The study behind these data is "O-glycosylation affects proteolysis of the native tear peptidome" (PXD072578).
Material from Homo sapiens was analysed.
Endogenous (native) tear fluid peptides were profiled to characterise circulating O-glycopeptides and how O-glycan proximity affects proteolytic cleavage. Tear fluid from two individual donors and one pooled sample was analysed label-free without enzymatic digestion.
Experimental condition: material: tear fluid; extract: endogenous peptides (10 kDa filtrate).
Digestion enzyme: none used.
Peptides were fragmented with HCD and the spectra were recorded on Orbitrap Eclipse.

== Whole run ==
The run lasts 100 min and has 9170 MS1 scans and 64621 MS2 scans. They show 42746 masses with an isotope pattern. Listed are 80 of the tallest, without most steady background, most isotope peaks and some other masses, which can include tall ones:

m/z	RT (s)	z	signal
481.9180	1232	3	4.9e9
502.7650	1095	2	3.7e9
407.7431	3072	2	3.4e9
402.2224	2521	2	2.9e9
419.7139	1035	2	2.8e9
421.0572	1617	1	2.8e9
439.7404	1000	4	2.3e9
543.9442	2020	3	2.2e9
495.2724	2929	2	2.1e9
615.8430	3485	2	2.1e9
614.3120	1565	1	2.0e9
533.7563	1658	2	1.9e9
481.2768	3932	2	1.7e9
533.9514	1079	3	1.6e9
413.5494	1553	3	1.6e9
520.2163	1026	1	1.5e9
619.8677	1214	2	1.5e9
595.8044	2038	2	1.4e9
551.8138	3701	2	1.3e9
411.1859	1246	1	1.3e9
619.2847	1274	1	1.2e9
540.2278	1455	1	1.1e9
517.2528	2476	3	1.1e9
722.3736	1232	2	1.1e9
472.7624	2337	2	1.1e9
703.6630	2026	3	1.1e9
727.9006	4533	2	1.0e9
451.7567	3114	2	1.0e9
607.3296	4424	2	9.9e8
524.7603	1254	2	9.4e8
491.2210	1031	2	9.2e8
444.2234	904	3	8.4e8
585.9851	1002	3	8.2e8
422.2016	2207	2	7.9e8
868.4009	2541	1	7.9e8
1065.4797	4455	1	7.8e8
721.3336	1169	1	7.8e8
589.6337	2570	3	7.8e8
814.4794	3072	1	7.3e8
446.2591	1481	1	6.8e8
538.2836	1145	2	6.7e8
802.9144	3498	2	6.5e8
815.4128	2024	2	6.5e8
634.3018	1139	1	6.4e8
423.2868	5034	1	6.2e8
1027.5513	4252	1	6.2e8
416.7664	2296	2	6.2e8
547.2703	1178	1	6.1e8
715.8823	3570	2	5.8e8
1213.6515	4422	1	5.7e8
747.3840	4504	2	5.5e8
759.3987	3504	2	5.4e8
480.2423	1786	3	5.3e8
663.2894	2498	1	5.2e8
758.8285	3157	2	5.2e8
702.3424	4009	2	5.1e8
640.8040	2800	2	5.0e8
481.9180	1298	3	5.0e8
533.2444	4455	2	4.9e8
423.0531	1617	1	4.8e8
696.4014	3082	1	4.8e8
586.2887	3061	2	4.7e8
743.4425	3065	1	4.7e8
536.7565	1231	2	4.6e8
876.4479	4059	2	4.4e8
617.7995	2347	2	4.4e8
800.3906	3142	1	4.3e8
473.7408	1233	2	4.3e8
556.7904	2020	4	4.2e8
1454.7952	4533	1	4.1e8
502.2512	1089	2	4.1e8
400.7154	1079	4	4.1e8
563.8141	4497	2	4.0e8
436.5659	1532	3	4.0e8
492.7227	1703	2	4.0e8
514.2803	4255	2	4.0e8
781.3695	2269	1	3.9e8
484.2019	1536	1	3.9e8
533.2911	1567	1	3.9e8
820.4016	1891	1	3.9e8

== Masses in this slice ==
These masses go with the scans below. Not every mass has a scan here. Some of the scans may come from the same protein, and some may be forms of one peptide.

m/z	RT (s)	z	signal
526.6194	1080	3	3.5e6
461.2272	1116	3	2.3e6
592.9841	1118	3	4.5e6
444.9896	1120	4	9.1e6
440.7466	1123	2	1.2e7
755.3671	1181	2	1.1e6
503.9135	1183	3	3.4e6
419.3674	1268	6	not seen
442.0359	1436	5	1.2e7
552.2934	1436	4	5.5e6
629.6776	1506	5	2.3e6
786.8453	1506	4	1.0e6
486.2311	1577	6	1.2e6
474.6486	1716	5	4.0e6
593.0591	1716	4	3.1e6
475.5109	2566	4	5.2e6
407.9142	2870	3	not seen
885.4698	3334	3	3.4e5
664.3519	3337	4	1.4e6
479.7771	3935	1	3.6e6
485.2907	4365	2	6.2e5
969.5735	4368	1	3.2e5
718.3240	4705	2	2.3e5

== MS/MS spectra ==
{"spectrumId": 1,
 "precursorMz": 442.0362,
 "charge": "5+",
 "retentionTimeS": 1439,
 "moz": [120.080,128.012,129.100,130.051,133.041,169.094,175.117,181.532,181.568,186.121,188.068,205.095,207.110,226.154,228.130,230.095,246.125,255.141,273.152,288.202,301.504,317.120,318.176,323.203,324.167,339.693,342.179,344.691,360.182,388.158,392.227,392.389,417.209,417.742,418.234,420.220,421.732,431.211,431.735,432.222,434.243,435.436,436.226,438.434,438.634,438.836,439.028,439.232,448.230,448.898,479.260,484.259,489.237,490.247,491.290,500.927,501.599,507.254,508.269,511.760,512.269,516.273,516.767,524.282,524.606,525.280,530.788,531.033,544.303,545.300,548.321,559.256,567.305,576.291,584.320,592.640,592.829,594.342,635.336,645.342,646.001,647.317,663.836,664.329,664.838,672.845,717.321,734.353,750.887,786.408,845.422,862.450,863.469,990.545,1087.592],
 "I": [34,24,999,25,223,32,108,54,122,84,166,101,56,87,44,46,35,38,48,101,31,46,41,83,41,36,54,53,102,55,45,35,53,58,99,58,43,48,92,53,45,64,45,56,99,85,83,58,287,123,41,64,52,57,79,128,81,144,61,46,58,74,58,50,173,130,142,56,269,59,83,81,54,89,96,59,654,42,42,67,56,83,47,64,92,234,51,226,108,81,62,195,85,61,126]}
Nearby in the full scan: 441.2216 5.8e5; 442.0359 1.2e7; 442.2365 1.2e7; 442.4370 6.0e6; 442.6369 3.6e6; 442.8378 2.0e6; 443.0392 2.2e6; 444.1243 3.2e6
Peptide: SGKSFKAGVC(+57.02)PPKKSAQC(+57.02)LR (prob. 99%)
Fragment annotation: y10++ (592.829) | y3 (448.230) | y9++ (544.303) | b13++ (672.845) | y6 (734.353) | immonium C(cam) (133.041) | y7 (862.450) | y14+++ (524.606) | b5 (507.254) | y13+++ (500.927) | y9 (1087.592) | y11+++ (448.898) | y1 (175.117) | y13++ (750.887) | b4 (360.182) | y2 (288.202) | precursor-NH3^5 (438.634) | y10-NH3++ (584.320) | b9++ (431.735) | y4 (576.291) | int. PK (226.154) | precursor-NH3^5 13C (438.836) | int. GK (186.121) | y5 (647.317) | y14++ (786.408) | y4-NH3 (559.256) | y17+++ (645.342) | y11-NH3++ (664.329) | y7-NH3 (845.422) | y8 (990.545) | int. GKSF (420.220) | precursor-H2O^5 (438.434) | b4-H2O (342.179) | y15+++ (567.305) | b7-H2O++ (344.691) | b5-H2O (489.237) | y6-NH3 (717.321) | b3 (273.152) | y3-NH3 (431.211) | y11-H2O++ (663.836) | b10++ (511.760) | b6 (635.336) | a5 (479.260) | b6++ (318.176) | y5++ (324.167) | b8+++ (255.141) | immonium F (120.080)

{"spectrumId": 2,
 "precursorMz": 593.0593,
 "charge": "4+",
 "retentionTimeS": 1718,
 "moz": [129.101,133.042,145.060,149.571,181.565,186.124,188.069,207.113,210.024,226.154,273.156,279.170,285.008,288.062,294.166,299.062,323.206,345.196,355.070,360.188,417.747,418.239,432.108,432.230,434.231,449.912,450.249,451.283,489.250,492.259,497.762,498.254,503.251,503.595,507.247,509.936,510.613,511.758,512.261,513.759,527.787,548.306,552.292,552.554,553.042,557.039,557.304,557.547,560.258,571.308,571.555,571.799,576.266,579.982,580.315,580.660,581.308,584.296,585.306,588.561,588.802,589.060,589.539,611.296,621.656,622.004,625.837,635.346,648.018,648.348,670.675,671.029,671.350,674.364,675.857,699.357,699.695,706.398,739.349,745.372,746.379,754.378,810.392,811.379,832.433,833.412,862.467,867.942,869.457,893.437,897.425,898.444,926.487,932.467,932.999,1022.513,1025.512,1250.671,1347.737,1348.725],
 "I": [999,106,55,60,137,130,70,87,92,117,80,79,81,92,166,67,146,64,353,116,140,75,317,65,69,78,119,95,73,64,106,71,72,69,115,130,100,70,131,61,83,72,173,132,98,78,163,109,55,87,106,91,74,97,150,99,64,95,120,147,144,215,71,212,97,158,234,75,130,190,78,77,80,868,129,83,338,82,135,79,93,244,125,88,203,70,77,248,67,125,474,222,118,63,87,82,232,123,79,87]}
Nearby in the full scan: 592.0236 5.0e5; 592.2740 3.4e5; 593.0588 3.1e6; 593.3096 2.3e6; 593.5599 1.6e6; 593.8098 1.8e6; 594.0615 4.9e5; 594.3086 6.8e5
Against scan 1, this peptide measures about 163.06 Da heavier. Shared peaks include scan 1's b3, b4, b5, b6 and b10++. Moved by the same mass: that scan's y3 to 611.296 (y4 here), y4 to 739.349 (y5 here), y5 to 810.392 (y6 here), y6 to 897.425 (y7 here), y7 to 1025.512 (y8 here).
Peptide: SGKSFKAGVC(+57.02)PPKKSAQC(+57.02)LRY (prob. 99%)
Fragment annotation: y11++ (674.364) | y7 (897.425) | y18+++ (699.695) | y15++ (867.942) | y12++ (754.378) | y10++ (625.837) | y8 (1025.512) | y4 (611.296) | y14++ (832.433) | precursor-H2O++++ (588.561) | int. PPK (323.206) | precursor-NH3++++ (588.802) | y5 (739.349) | y6 (810.392) | y10 (1250.671) | y11+++ 13C (450.249) | b4 (360.188) | b5 (507.247) | immonium C(cam) (133.042) | y16+++ (621.656) | b8-NH3 (746.379) | b10 (1022.513) | b7 (706.398) | b3 (273.156) | y11 (1347.737) | y12-H2O++ (745.372) | y17+++ (670.675) | y11+++ (449.912) | b9 (862.467) | b6 (635.346) | b5-H2O (489.250) | y12+++ (503.251) | b10++ (511.758) | b2 (145.060)

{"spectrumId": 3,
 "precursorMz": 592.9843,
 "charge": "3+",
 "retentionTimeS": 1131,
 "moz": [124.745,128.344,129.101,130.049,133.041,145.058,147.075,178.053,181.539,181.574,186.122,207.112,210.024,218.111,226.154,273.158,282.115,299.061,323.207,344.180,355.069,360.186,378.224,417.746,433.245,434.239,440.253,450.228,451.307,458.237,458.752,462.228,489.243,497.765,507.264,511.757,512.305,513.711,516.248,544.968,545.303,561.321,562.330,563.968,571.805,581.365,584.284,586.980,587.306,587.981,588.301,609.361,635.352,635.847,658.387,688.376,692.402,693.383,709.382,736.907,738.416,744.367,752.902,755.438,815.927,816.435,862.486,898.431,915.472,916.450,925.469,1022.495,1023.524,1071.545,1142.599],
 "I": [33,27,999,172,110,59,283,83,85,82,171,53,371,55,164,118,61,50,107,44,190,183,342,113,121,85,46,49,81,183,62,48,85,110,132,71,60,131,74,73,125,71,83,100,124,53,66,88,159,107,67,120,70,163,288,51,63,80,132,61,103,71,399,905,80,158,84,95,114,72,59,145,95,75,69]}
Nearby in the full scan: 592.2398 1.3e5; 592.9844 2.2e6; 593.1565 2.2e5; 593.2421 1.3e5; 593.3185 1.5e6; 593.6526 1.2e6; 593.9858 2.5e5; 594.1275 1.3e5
Against scan 1, this peptide measures about 429.21 Da lighter. The peaks in common include scan 1's b3, b4, b5, b6 and b10++. Moved by the same mass, divided by the ion's charge: scan 1's y4 to 147.075 (y1 here), y5 to 218.111 (y2 here), y7 to 433.245 (y4 here), y9 to 658.387 (y6 here), y10++ to 378.224 (y7++ here).
Peptide: SGKSFKAGVC(+57.02)PPKKSAQ (prob. 99%)
Fragment annotation: y7 (755.438) | y14++ (752.902) | y7++ (378.224) | y6 (658.387) | y1 (147.075) | y8++ (458.237) | b4 (360.186) | y1-NH3 (130.049) | int. GK (186.122) | int. PK (226.154) | y12++ (635.847) | precursor-NH3+++ (587.306) | b16++ 13C (816.435) | b10 (1022.495) | b5 (507.264) | y13++ (709.382) | y15+++ 13C (545.303) | y11++ (571.805) | y4 (433.245) | b3 (273.158) | y8 (915.472) | immonium C(cam) (133.041) | int. PPK (323.207) | y7-NH3 (738.416) | y8-NH3 (898.431) | precursor-H2O+++ (586.980) | b5-H2O (489.243) | int. SFKA (434.239) | b9 (862.486) | b16++ (815.927) | y10 (1071.545) | y15+++ (544.968) | b10++ (511.757) | b6 (635.352) | y11 (1142.599) | b14++ (736.907) | b2 (145.058) | y2 (218.111) | b7-H2O (688.376)

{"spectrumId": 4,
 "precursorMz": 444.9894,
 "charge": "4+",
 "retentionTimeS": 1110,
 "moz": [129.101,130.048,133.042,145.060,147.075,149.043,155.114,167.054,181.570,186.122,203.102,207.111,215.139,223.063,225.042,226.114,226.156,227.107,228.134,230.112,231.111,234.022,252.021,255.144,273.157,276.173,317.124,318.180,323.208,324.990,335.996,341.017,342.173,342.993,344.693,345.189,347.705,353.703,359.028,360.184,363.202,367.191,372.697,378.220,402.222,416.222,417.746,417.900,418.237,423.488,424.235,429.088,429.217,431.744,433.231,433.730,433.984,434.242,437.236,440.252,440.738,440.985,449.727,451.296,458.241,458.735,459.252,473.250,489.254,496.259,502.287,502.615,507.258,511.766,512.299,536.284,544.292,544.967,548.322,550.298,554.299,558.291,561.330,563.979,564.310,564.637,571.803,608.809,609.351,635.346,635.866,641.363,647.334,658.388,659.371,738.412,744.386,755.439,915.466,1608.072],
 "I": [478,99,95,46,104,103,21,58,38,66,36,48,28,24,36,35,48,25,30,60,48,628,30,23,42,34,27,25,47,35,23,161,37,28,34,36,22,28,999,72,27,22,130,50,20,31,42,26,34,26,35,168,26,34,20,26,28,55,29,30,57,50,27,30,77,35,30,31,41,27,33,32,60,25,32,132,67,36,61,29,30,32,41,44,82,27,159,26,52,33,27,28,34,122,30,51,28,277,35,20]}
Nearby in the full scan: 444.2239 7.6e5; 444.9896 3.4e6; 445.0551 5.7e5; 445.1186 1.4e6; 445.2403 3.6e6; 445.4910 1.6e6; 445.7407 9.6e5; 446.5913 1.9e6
Same neutral mass as scan 3, in a different charge state and at about the same time. Shared peaks include that scan's y1, y6, y7, y7++, y8, y8++, y11++ and y15+++.
Peptide: SGKSFKAGVC(+57.02)PPKKSAQ (prob. 99%)
Fragment annotation: y7 (755.439) | y11++ (571.803) | y10++ (536.284) | y6 (658.388) | y1 (147.075) | y1-NH3 (130.048) | immonium C(cam) (133.042) | y16+++ 13C (564.310) | y8++ (458.241) | b4 (360.184) | b16+++ (544.292) | b5 (507.258) | precursor-NH3++++ (440.738) | int. SFKA (434.242) | y7-NH3 (738.412) | y7++ (378.220) | precursor-NH3++++ 13C (440.985) | int. PPK (323.208) | b2 (145.060) | y16+++ (563.979) | b3 (273.157) | b5-H2O (489.254) | y5 (561.330) | b4-H2O (342.173) | b7-NH3++ (345.189) | y15+++ (544.967) | y8 (915.466) | y12+++ (424.235) | b7-H2O++ (344.693) | b9++ (431.744) | b6 (635.346) | y13+++ (473.250) | y4-NH3 (416.222) | int. AGV (228.134) | y6-NH3 (641.363) | y14-NH3++ (744.386) | b7++ (353.703) | int. KSF (363.202) | y8-NH3++ (449.727) | b12++ (608.809) | b6++ (318.180) | b10++ (511.766) | b8+++ (255.144)

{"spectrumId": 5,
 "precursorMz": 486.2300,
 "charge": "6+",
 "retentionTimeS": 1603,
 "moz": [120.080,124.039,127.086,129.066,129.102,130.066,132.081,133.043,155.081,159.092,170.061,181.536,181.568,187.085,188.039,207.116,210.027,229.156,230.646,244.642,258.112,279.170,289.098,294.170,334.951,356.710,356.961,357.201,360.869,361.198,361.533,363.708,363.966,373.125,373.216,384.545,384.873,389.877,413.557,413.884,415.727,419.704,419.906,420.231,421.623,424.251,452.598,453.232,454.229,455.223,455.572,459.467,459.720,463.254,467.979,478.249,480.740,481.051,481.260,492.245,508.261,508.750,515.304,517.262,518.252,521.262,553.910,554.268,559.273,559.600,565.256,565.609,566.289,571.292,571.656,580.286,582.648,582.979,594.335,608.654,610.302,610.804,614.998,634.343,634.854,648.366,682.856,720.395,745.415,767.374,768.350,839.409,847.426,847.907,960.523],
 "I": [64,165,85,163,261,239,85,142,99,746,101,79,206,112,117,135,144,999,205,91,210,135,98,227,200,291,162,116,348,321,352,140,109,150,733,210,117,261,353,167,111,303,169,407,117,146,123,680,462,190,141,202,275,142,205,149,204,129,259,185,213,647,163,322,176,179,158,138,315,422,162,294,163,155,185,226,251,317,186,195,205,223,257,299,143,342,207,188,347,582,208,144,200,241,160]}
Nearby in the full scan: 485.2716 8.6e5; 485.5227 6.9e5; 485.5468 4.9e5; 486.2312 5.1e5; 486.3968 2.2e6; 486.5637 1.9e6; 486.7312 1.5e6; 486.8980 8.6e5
Peptide: QC(+57.02)LRYKKPEC(+57.02)QSDWQC(+57.02)PGKKRC(+57.02) (prob. 90%)
Fragment annotation: immonium W (159.092) | y6++ (373.216) | y7++ (453.232) | y8-NH3++ (508.750) | y6 (745.415) | y5 (648.366) | y8++ (517.262) | y9++ 13C (610.804) | y9++ (610.302) | b10+++ (455.223) | b13+++ (565.256) | b7-NH3 (960.523) | immonium C(cam) (133.043) | y3 (463.254) | b2 (289.098)

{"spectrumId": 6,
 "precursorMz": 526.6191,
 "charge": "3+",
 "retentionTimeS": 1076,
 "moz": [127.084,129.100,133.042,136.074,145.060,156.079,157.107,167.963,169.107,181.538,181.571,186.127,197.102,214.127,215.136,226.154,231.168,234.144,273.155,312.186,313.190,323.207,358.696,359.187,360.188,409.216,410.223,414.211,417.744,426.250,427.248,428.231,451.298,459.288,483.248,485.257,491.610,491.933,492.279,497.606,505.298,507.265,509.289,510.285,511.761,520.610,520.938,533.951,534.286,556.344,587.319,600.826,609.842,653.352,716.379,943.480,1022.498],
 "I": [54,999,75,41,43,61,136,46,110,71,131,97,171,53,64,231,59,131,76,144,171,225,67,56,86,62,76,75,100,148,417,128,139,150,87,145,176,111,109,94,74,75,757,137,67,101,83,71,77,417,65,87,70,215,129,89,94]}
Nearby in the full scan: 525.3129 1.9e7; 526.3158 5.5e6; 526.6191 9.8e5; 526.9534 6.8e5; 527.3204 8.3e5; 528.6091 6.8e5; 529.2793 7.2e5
Compared with scan 4, this peptide measures about 199.09 Da lighter. The peaks in common include that scan's b2, b3, b4, b5 and b10++. Moved by the same mass, divided by the ion's charge: scan 4's y6 to 459.288 (y4 here), y7 to 556.344 (y5 here), y8 to 716.379 (y6 here), y8++ to 358.696 (y6++ here), y16+++ to 497.606 (y14+++ here).
Peptide: SGKSFKAGVC(+57.02)PPKKS (prob. 99%)
Fragment annotation: y5 (556.344) | int. PPK (323.207) | y12++ (653.352) | y4 (459.288) | y2 (234.144) | y6 (716.379) | y8-NH3++ (428.231) | precursor-H2O+++ (520.610) | b10 (1022.498) | y14+++ (497.606) | y11-H2O++ (600.826) | b4 (360.188) | precursor-NH3+++ (520.938) | b3 (273.155) | b5 (507.265) | immonium C(cam) (133.042) | y11++ (609.842) | b10++ (511.761) | y6++ (358.696) | b2 (145.060)

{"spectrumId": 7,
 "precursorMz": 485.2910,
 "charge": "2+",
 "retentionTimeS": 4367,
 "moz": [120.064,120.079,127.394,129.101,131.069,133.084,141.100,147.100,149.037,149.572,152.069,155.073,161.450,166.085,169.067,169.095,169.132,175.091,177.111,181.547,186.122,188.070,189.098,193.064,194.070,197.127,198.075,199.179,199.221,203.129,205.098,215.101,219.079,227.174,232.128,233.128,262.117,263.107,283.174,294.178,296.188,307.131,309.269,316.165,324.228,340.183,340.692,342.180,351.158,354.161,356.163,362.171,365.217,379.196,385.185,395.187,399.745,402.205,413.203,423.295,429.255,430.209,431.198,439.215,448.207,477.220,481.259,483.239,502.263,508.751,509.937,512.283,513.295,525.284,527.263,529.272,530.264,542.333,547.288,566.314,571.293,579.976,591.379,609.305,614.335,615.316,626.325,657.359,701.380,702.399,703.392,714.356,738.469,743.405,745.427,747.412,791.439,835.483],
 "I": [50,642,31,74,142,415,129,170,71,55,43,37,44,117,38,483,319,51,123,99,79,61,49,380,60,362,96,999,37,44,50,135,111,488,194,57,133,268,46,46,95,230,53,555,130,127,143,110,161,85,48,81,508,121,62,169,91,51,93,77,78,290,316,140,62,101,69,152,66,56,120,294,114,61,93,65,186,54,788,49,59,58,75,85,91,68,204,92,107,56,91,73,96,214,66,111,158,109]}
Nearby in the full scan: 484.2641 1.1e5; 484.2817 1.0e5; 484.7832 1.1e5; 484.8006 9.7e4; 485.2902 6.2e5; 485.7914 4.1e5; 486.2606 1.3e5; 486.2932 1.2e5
Peptide: ILPVPAFNV (prob. 85%); else something else (prob. 15%)
Fragment annotation: a2 (199.179) | y5 (547.288) | immonium F (120.079) | int. PAF (316.165) | int. PVPA (365.217) | b2 (227.174) | int. PVPAF (512.283) | int. PAFN (430.209) | y7 (743.405) | int. PVPAFN (626.325) | y2 (232.128) | y5-NH3 (530.264) | y2-NH3 (215.101) | b3 (324.228) | y3 (379.196) | y3-NH3 (362.171) | b4 (423.295) | b6 (591.379) | int. PVP (294.178)

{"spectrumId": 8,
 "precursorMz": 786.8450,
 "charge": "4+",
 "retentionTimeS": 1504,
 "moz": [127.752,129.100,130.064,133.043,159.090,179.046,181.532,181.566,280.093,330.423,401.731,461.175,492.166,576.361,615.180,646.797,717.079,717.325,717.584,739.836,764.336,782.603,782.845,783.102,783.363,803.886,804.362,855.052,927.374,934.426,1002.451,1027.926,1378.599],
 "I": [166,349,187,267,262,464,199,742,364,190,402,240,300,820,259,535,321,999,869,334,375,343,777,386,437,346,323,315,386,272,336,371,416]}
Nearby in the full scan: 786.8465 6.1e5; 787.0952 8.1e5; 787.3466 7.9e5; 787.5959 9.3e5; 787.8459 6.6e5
Peptide: RYKKPEC(+57.02)QSDWQC(+57.02)PGKKRC(+57.02)C(+57.02)PDTC(+57.02) (prob. 90%)
Fragment annotation: b4 (576.361) | b10++ (646.797) | y1 (179.046) | y11 (1378.599) | b6++ (401.731) | y16++ (1027.926) | y2 (280.093) | b12++ (803.886) | precursor-NH3++++ (782.603) | b11++ (739.836) | immonium C(cam) (133.043) | immonium W (159.090)

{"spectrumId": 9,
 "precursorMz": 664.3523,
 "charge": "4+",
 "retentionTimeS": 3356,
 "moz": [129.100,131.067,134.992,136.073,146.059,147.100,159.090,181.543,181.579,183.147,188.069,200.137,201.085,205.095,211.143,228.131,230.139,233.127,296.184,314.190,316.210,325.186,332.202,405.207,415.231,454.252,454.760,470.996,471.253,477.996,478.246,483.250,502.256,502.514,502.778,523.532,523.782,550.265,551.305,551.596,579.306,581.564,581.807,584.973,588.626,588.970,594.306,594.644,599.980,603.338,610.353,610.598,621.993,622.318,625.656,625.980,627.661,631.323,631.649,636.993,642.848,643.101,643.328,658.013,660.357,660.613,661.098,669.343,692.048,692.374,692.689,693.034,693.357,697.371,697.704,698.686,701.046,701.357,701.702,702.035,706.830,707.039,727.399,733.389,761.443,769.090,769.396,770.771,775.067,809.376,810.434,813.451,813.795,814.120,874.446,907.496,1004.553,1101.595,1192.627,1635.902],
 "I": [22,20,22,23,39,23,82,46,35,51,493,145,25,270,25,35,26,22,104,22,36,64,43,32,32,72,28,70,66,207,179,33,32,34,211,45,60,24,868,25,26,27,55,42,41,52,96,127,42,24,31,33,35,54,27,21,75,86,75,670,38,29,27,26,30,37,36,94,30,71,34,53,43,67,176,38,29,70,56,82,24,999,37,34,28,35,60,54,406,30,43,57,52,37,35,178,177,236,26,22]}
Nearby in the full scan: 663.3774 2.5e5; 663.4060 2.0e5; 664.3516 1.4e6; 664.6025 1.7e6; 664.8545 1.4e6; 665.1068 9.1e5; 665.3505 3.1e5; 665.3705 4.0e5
Peptide: FPKELSKSEHLQEPPQRISFKE (prob. 90%)
Fragment annotation: y9++ (551.305) | y9 (1101.595) | y8++ (502.778) | y7 (907.496) | y8 (1004.553) | y7++ (454.252) | b9++ (523.782) | b7-NH3 (813.451) | y12-H2O++ (727.399) | b15++ (874.446) | b4 (502.256) | y3-H2O (405.207) | y6-H2O (761.443) | b16+++ (625.980)

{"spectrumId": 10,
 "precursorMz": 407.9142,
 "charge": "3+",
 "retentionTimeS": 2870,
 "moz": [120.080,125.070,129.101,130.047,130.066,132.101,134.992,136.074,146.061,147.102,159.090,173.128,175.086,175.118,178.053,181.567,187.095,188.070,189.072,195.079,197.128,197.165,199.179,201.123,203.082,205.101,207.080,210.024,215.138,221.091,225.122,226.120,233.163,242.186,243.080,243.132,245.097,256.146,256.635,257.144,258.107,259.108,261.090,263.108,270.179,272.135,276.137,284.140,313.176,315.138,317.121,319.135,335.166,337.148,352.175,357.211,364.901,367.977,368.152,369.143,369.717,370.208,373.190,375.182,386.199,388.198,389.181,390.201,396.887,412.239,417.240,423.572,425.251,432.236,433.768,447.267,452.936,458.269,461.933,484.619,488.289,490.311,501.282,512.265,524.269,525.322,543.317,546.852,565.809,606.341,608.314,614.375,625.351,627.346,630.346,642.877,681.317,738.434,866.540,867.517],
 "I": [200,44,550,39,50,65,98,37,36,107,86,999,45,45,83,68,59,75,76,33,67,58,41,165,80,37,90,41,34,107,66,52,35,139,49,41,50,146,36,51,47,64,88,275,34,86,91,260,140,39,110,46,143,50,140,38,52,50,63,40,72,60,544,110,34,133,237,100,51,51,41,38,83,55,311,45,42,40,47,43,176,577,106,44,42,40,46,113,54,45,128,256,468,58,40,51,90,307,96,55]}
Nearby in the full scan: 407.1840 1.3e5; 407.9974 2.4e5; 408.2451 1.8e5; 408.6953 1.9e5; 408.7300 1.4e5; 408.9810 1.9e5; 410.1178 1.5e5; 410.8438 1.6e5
Peptide: (+42.01)-SILKIHAREI (prob. 99%)
Fragment annotation: y8++ (490.311) | y5 (625.351) | y7++ (433.768) | y6 (738.434) | y4 (488.289) | y5++ (313.176) | y5-NH3 (608.314) | y9++ (546.852) | y7 (866.540) | y7-NH3++ (425.251) | y6++ (369.717) | b2-H2O (225.122) | y1 (132.101) | y9+++ (364.901) | y3 (417.240) | b2 (243.132) | b1 (130.047) | a2 (215.138)

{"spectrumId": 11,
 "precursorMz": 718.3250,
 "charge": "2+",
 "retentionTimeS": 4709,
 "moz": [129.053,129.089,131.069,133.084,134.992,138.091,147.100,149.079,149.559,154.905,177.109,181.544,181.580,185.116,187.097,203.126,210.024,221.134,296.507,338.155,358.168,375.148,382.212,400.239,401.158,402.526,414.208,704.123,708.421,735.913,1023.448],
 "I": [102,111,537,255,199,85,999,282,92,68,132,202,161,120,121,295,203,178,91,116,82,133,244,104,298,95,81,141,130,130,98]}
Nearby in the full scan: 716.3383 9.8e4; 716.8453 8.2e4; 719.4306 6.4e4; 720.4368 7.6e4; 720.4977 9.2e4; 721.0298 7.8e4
Peptide: no reliable match

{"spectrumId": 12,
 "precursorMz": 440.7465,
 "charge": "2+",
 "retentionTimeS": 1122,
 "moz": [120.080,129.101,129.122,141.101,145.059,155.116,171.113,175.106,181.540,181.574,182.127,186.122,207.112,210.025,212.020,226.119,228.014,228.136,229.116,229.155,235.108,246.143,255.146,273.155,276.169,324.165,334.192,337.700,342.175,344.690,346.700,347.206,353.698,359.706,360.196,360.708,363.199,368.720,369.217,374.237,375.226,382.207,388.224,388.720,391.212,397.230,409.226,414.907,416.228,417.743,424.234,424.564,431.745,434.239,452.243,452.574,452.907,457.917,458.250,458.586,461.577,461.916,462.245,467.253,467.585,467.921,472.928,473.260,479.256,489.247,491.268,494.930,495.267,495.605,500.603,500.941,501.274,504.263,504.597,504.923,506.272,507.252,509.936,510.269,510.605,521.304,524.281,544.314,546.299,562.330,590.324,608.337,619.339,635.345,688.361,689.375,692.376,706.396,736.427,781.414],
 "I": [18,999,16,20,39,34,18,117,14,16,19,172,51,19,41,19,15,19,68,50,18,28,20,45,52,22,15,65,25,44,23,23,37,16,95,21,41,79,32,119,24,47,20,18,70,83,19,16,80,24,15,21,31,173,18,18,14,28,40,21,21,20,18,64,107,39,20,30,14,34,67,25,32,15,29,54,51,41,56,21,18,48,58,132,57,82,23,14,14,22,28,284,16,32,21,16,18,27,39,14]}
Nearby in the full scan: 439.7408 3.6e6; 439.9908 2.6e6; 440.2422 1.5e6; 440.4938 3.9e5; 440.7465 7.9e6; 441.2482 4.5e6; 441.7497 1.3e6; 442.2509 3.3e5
Against scan 6, this peptide measures about 697.36 Da lighter. The peaks in common include that scan's b2, b3 and b5.
Peptide: SGKSFKAGV (prob. 99%)
Fragment annotation: y6 (608.337) | int. SFKA (434.239) | y4 (374.237) | y2 (175.106) | y8++ (397.230) | y5 (521.304) | y7++ (368.720) | b5 (507.252) | b8++ (382.207) | b3 (273.155) | b7-H2O++ (344.690) | int. KSF (363.199) | y7 (736.427) | b2 (145.059) | b7++ (353.698) | b5-H2O (489.247) | b6 (635.345) | precursor-H2O++ (431.745) | y6-H2O (590.324) | y3 (246.143) | b7 (706.396) | b4-H2O (342.175) | int. FKA (347.206) | b7-H2O (688.361) | y8-H2O++ (388.224) | b3-H2O (255.146) | y8-NH3++ (388.720) | immonium F (120.080) | a5 (479.256)

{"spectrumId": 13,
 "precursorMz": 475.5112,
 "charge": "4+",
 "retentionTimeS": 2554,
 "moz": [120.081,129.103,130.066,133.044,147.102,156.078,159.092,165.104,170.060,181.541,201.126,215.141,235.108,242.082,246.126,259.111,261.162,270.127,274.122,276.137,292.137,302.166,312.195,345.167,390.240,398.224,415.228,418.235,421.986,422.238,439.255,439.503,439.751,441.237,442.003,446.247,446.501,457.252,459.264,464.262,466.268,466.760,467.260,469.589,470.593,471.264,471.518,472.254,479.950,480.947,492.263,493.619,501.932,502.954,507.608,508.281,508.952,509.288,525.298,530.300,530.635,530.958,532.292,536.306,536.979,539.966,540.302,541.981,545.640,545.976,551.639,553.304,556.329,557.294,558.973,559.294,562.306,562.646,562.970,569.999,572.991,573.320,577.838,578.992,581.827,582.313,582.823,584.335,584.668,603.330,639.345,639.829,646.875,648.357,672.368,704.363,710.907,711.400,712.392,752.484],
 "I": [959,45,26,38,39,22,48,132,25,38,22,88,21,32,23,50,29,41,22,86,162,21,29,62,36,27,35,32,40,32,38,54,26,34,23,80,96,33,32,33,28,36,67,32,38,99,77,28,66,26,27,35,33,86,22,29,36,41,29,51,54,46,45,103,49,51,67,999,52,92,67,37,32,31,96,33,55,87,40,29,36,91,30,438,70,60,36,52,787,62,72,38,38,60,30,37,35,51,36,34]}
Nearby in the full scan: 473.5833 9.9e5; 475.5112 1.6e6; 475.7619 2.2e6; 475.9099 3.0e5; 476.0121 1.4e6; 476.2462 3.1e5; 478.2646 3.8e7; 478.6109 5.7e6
Peptide: unknown

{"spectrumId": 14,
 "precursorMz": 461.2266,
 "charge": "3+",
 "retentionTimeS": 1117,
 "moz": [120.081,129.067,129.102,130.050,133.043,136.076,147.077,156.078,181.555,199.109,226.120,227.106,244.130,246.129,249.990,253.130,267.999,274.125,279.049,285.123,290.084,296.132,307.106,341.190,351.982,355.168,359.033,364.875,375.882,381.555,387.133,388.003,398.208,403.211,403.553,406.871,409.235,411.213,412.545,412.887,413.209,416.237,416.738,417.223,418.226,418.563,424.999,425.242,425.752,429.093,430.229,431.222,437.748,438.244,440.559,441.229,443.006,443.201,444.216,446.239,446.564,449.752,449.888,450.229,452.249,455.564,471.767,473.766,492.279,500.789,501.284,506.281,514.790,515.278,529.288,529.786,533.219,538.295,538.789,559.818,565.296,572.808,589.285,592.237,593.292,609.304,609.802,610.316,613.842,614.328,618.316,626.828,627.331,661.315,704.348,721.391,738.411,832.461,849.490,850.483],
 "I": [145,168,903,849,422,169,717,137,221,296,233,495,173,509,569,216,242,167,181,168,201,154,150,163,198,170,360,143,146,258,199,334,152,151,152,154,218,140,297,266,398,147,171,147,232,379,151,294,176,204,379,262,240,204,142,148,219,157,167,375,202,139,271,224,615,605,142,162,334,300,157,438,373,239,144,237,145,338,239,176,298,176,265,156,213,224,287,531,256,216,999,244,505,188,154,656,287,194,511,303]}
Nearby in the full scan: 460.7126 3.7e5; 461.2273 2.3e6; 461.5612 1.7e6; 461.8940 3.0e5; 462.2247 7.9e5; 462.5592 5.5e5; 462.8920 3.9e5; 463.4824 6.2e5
Peptide: C(+57.02)LRYKKPEC(+57.02)Q (prob. 99%)
Fragment annotation: b9++ (618.316) | y1-NH3 (130.050) | y1 (147.077) | b5 (721.391) | precursor-NH3+++ (455.564) | b6 (849.490) | a2 (246.129) | a1 (133.043) | b3 (430.229) | b8++ (538.295) | a4 (565.296) | b6++ (425.242) | b9-NH3++ (609.802) | b8-NH3++ (529.786) | b9-H2O++ (609.304) | b4 (593.292) | y2-NH3 (290.084) | b6-NH3 (832.461) | y5 (661.315) | b6-NH3++ (416.738) | immonium Y (136.076) | y1-H2O (129.067) | b2 (274.125) | b7++ (473.766) | b5-NH3 (704.348) | y2 (307.106) | b6-H2O++ (416.237) | b8-H2O++ (529.288)

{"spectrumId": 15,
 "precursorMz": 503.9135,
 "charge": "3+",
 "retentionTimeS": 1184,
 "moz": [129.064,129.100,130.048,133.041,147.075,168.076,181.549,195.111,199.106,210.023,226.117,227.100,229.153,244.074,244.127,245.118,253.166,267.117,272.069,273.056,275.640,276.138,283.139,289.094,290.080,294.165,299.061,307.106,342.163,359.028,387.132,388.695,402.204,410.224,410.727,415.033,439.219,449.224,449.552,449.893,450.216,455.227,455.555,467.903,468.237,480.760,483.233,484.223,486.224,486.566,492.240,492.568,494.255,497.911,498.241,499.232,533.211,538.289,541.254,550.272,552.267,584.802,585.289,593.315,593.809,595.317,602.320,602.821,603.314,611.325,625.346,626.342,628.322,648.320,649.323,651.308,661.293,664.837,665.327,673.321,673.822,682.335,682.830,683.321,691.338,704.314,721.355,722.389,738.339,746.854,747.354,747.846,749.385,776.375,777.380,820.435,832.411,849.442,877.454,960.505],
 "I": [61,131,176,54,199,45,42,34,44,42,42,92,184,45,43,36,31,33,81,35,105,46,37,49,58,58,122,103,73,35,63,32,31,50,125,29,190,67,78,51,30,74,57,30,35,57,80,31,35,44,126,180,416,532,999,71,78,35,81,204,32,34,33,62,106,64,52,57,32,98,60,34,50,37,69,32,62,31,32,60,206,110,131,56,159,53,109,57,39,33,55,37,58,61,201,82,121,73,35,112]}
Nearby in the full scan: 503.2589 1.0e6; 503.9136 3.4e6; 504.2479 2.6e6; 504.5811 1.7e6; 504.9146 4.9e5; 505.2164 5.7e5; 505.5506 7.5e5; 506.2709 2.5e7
Compared with scan 14, the neutral mass is about 128.06 Da heavier. Recurring here: scan 14's y1 and y2. Shifted by that mass, divided by the ion's charge: scan 14's b4 to 721.355 (b5 here), b5 to 849.442 (b6 here), b8++ to 602.320 (b9++ here), b9++ to 682.335 (b10++ here).
Peptide: QC(+57.02)LRYKKPEC(+57.02)Q (prob. 99%)
Fragment annotation: precursor-NH3+++ (498.241) | precursor-H2O+++ (497.911) | b10-NH3++ (673.822) | y1 (147.075) | y1-NH3 (130.048) | y10++ (691.338) | y10-NH3++ (682.830) | b6-NH3 (832.411) | b7-NH3 (960.505) | b10++ (682.335) | b5 (721.355) | b9-NH3++ (593.809) | y2 (307.106) | y9++ (611.325) | b4-NH3 (541.254) | b2-NH3 (272.069) | y4 (533.211) | b6 (849.442) | int. PEC(+57.02) (387.132) | b9-H2O++ (593.315) | y5 (661.293) | b10-H2O++ (673.321) | y2-NH3 (290.080) | y9-NH3++ (602.821) | b7-NH3++ (480.760) | b5-NH3 (704.314) | b9++ (602.320) | b2 (289.094)

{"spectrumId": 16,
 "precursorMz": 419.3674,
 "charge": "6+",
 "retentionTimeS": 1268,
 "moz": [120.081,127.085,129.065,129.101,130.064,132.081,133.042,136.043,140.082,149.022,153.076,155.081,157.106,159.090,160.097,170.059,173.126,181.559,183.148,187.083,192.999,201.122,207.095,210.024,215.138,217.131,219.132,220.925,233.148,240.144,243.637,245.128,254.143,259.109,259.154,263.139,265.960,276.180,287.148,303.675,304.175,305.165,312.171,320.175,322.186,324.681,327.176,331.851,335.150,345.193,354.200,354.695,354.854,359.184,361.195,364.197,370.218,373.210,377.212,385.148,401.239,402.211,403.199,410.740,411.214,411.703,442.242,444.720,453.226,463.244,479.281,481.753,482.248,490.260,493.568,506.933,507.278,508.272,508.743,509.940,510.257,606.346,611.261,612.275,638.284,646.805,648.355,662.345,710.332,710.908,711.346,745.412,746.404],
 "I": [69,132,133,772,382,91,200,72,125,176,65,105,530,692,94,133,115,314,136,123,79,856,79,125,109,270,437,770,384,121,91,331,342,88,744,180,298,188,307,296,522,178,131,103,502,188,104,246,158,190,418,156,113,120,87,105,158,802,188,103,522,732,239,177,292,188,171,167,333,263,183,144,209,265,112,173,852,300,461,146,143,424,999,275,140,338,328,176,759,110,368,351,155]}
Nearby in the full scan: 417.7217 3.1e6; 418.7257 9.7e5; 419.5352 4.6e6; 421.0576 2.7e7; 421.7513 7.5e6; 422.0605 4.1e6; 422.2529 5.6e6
Relative to scan 5, this peptide measures about 401.18 Da lighter. Recurring here: that scan's y3, y5, y6, y6++ and y7++.
Peptide: RYKKPEC(+57.02)QSDWQC(+57.02)PGKKRC(+57.02) (prob. 99%)
Fragment annotation: y6++ (373.210) | immonium W (159.090) | y8-NH3++ (508.743) | y6 (745.412) | b10++ (646.805) | y7++ (453.226) | y5 (648.355) | y3 (463.244) | immonium C(cam) (133.042) | y5++ (324.681) | y2 (335.150) | b7++ (481.753) | b10-NH3++ (638.284) | b11+++ (493.568) | b2 (320.175)

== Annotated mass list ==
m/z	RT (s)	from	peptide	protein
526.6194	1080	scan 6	SGKSFKAGVC(+57.02)PPKKS	SLPI
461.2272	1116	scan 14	C(+57.02)LRYKKPEC(+57.02)Q	SLPI
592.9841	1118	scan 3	SGKSFKAGVC(+57.02)PPKKSAQ	SLPI
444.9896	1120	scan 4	SGKSFKAGVC(+57.02)PPKKSAQ	SLPI
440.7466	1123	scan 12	SGKSFKAGV	SLPI
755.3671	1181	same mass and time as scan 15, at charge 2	QC(+57.02)LRYKKPEC(+57.02)Q	SLPI
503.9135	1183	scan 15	QC(+57.02)LRYKKPEC(+57.02)Q	SLPI
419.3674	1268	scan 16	RYKKPEC(+57.02)QSDWQC(+57.02)PGKKRC(+57.02)	SLPI
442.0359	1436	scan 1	SGKSFKAGVC(+57.02)PPKKSAQC(+57.02)LR	SLPI
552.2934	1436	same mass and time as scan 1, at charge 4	SGKSFKAGVC(+57.02)PPKKSAQC(+57.02)LR	SLPI
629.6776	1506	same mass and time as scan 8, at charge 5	RYKKPEC(+57.02)QSDWQC(+57.02)PGKKRC(+57.02)C(+57.02)PDTC(+57.02)	SLPI
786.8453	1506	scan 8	RYKKPEC(+57.02)QSDWQC(+57.02)PGKKRC(+57.02)C(+57.02)PDTC(+57.02)	SLPI
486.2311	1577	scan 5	QC(+57.02)LRYKKPEC(+57.02)QSDWQC(+57.02)PGKKRC(+57.02)	SLPI
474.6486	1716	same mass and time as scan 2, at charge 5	SGKSFKAGVC(+57.02)PPKKSAQC(+57.02)LRY	SLPI
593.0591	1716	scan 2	SGKSFKAGVC(+57.02)PPKKSAQC(+57.02)LRY	SLPI
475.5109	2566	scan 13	unassigned	-
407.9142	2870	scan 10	(+42.01)-SILKIHAREI	ENO1
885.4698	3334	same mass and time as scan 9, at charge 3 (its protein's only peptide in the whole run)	FPKELSKSEHLQEPPQRISFKE	IQCM (rests on one peptide)
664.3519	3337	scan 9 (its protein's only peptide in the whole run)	FPKELSKSEHLQEPPQRISFKE	IQCM (rests on one peptide)
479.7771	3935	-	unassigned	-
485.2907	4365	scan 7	ILPVPAFNV	ENO1 (or a close relative)
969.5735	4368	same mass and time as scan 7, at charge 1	ILPVPAFNV	ENO1 (or a close relative)
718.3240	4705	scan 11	unassigned	-

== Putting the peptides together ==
- Scans 1, 2, 3, 4, 5, 6, 8, 12, 14, 15 and 16: 10 peptides of Antileukoproteinase (SLPI, P03973). These scans cover residues 26-68 of its 132 residues.
- Scans 7 and 10: 2 peptides of Alpha-enolase (ENO1, P06733). These scans cover residues 2-11 and 144-152 of its 434 residues. 1 of the peptides could also come from a close relative.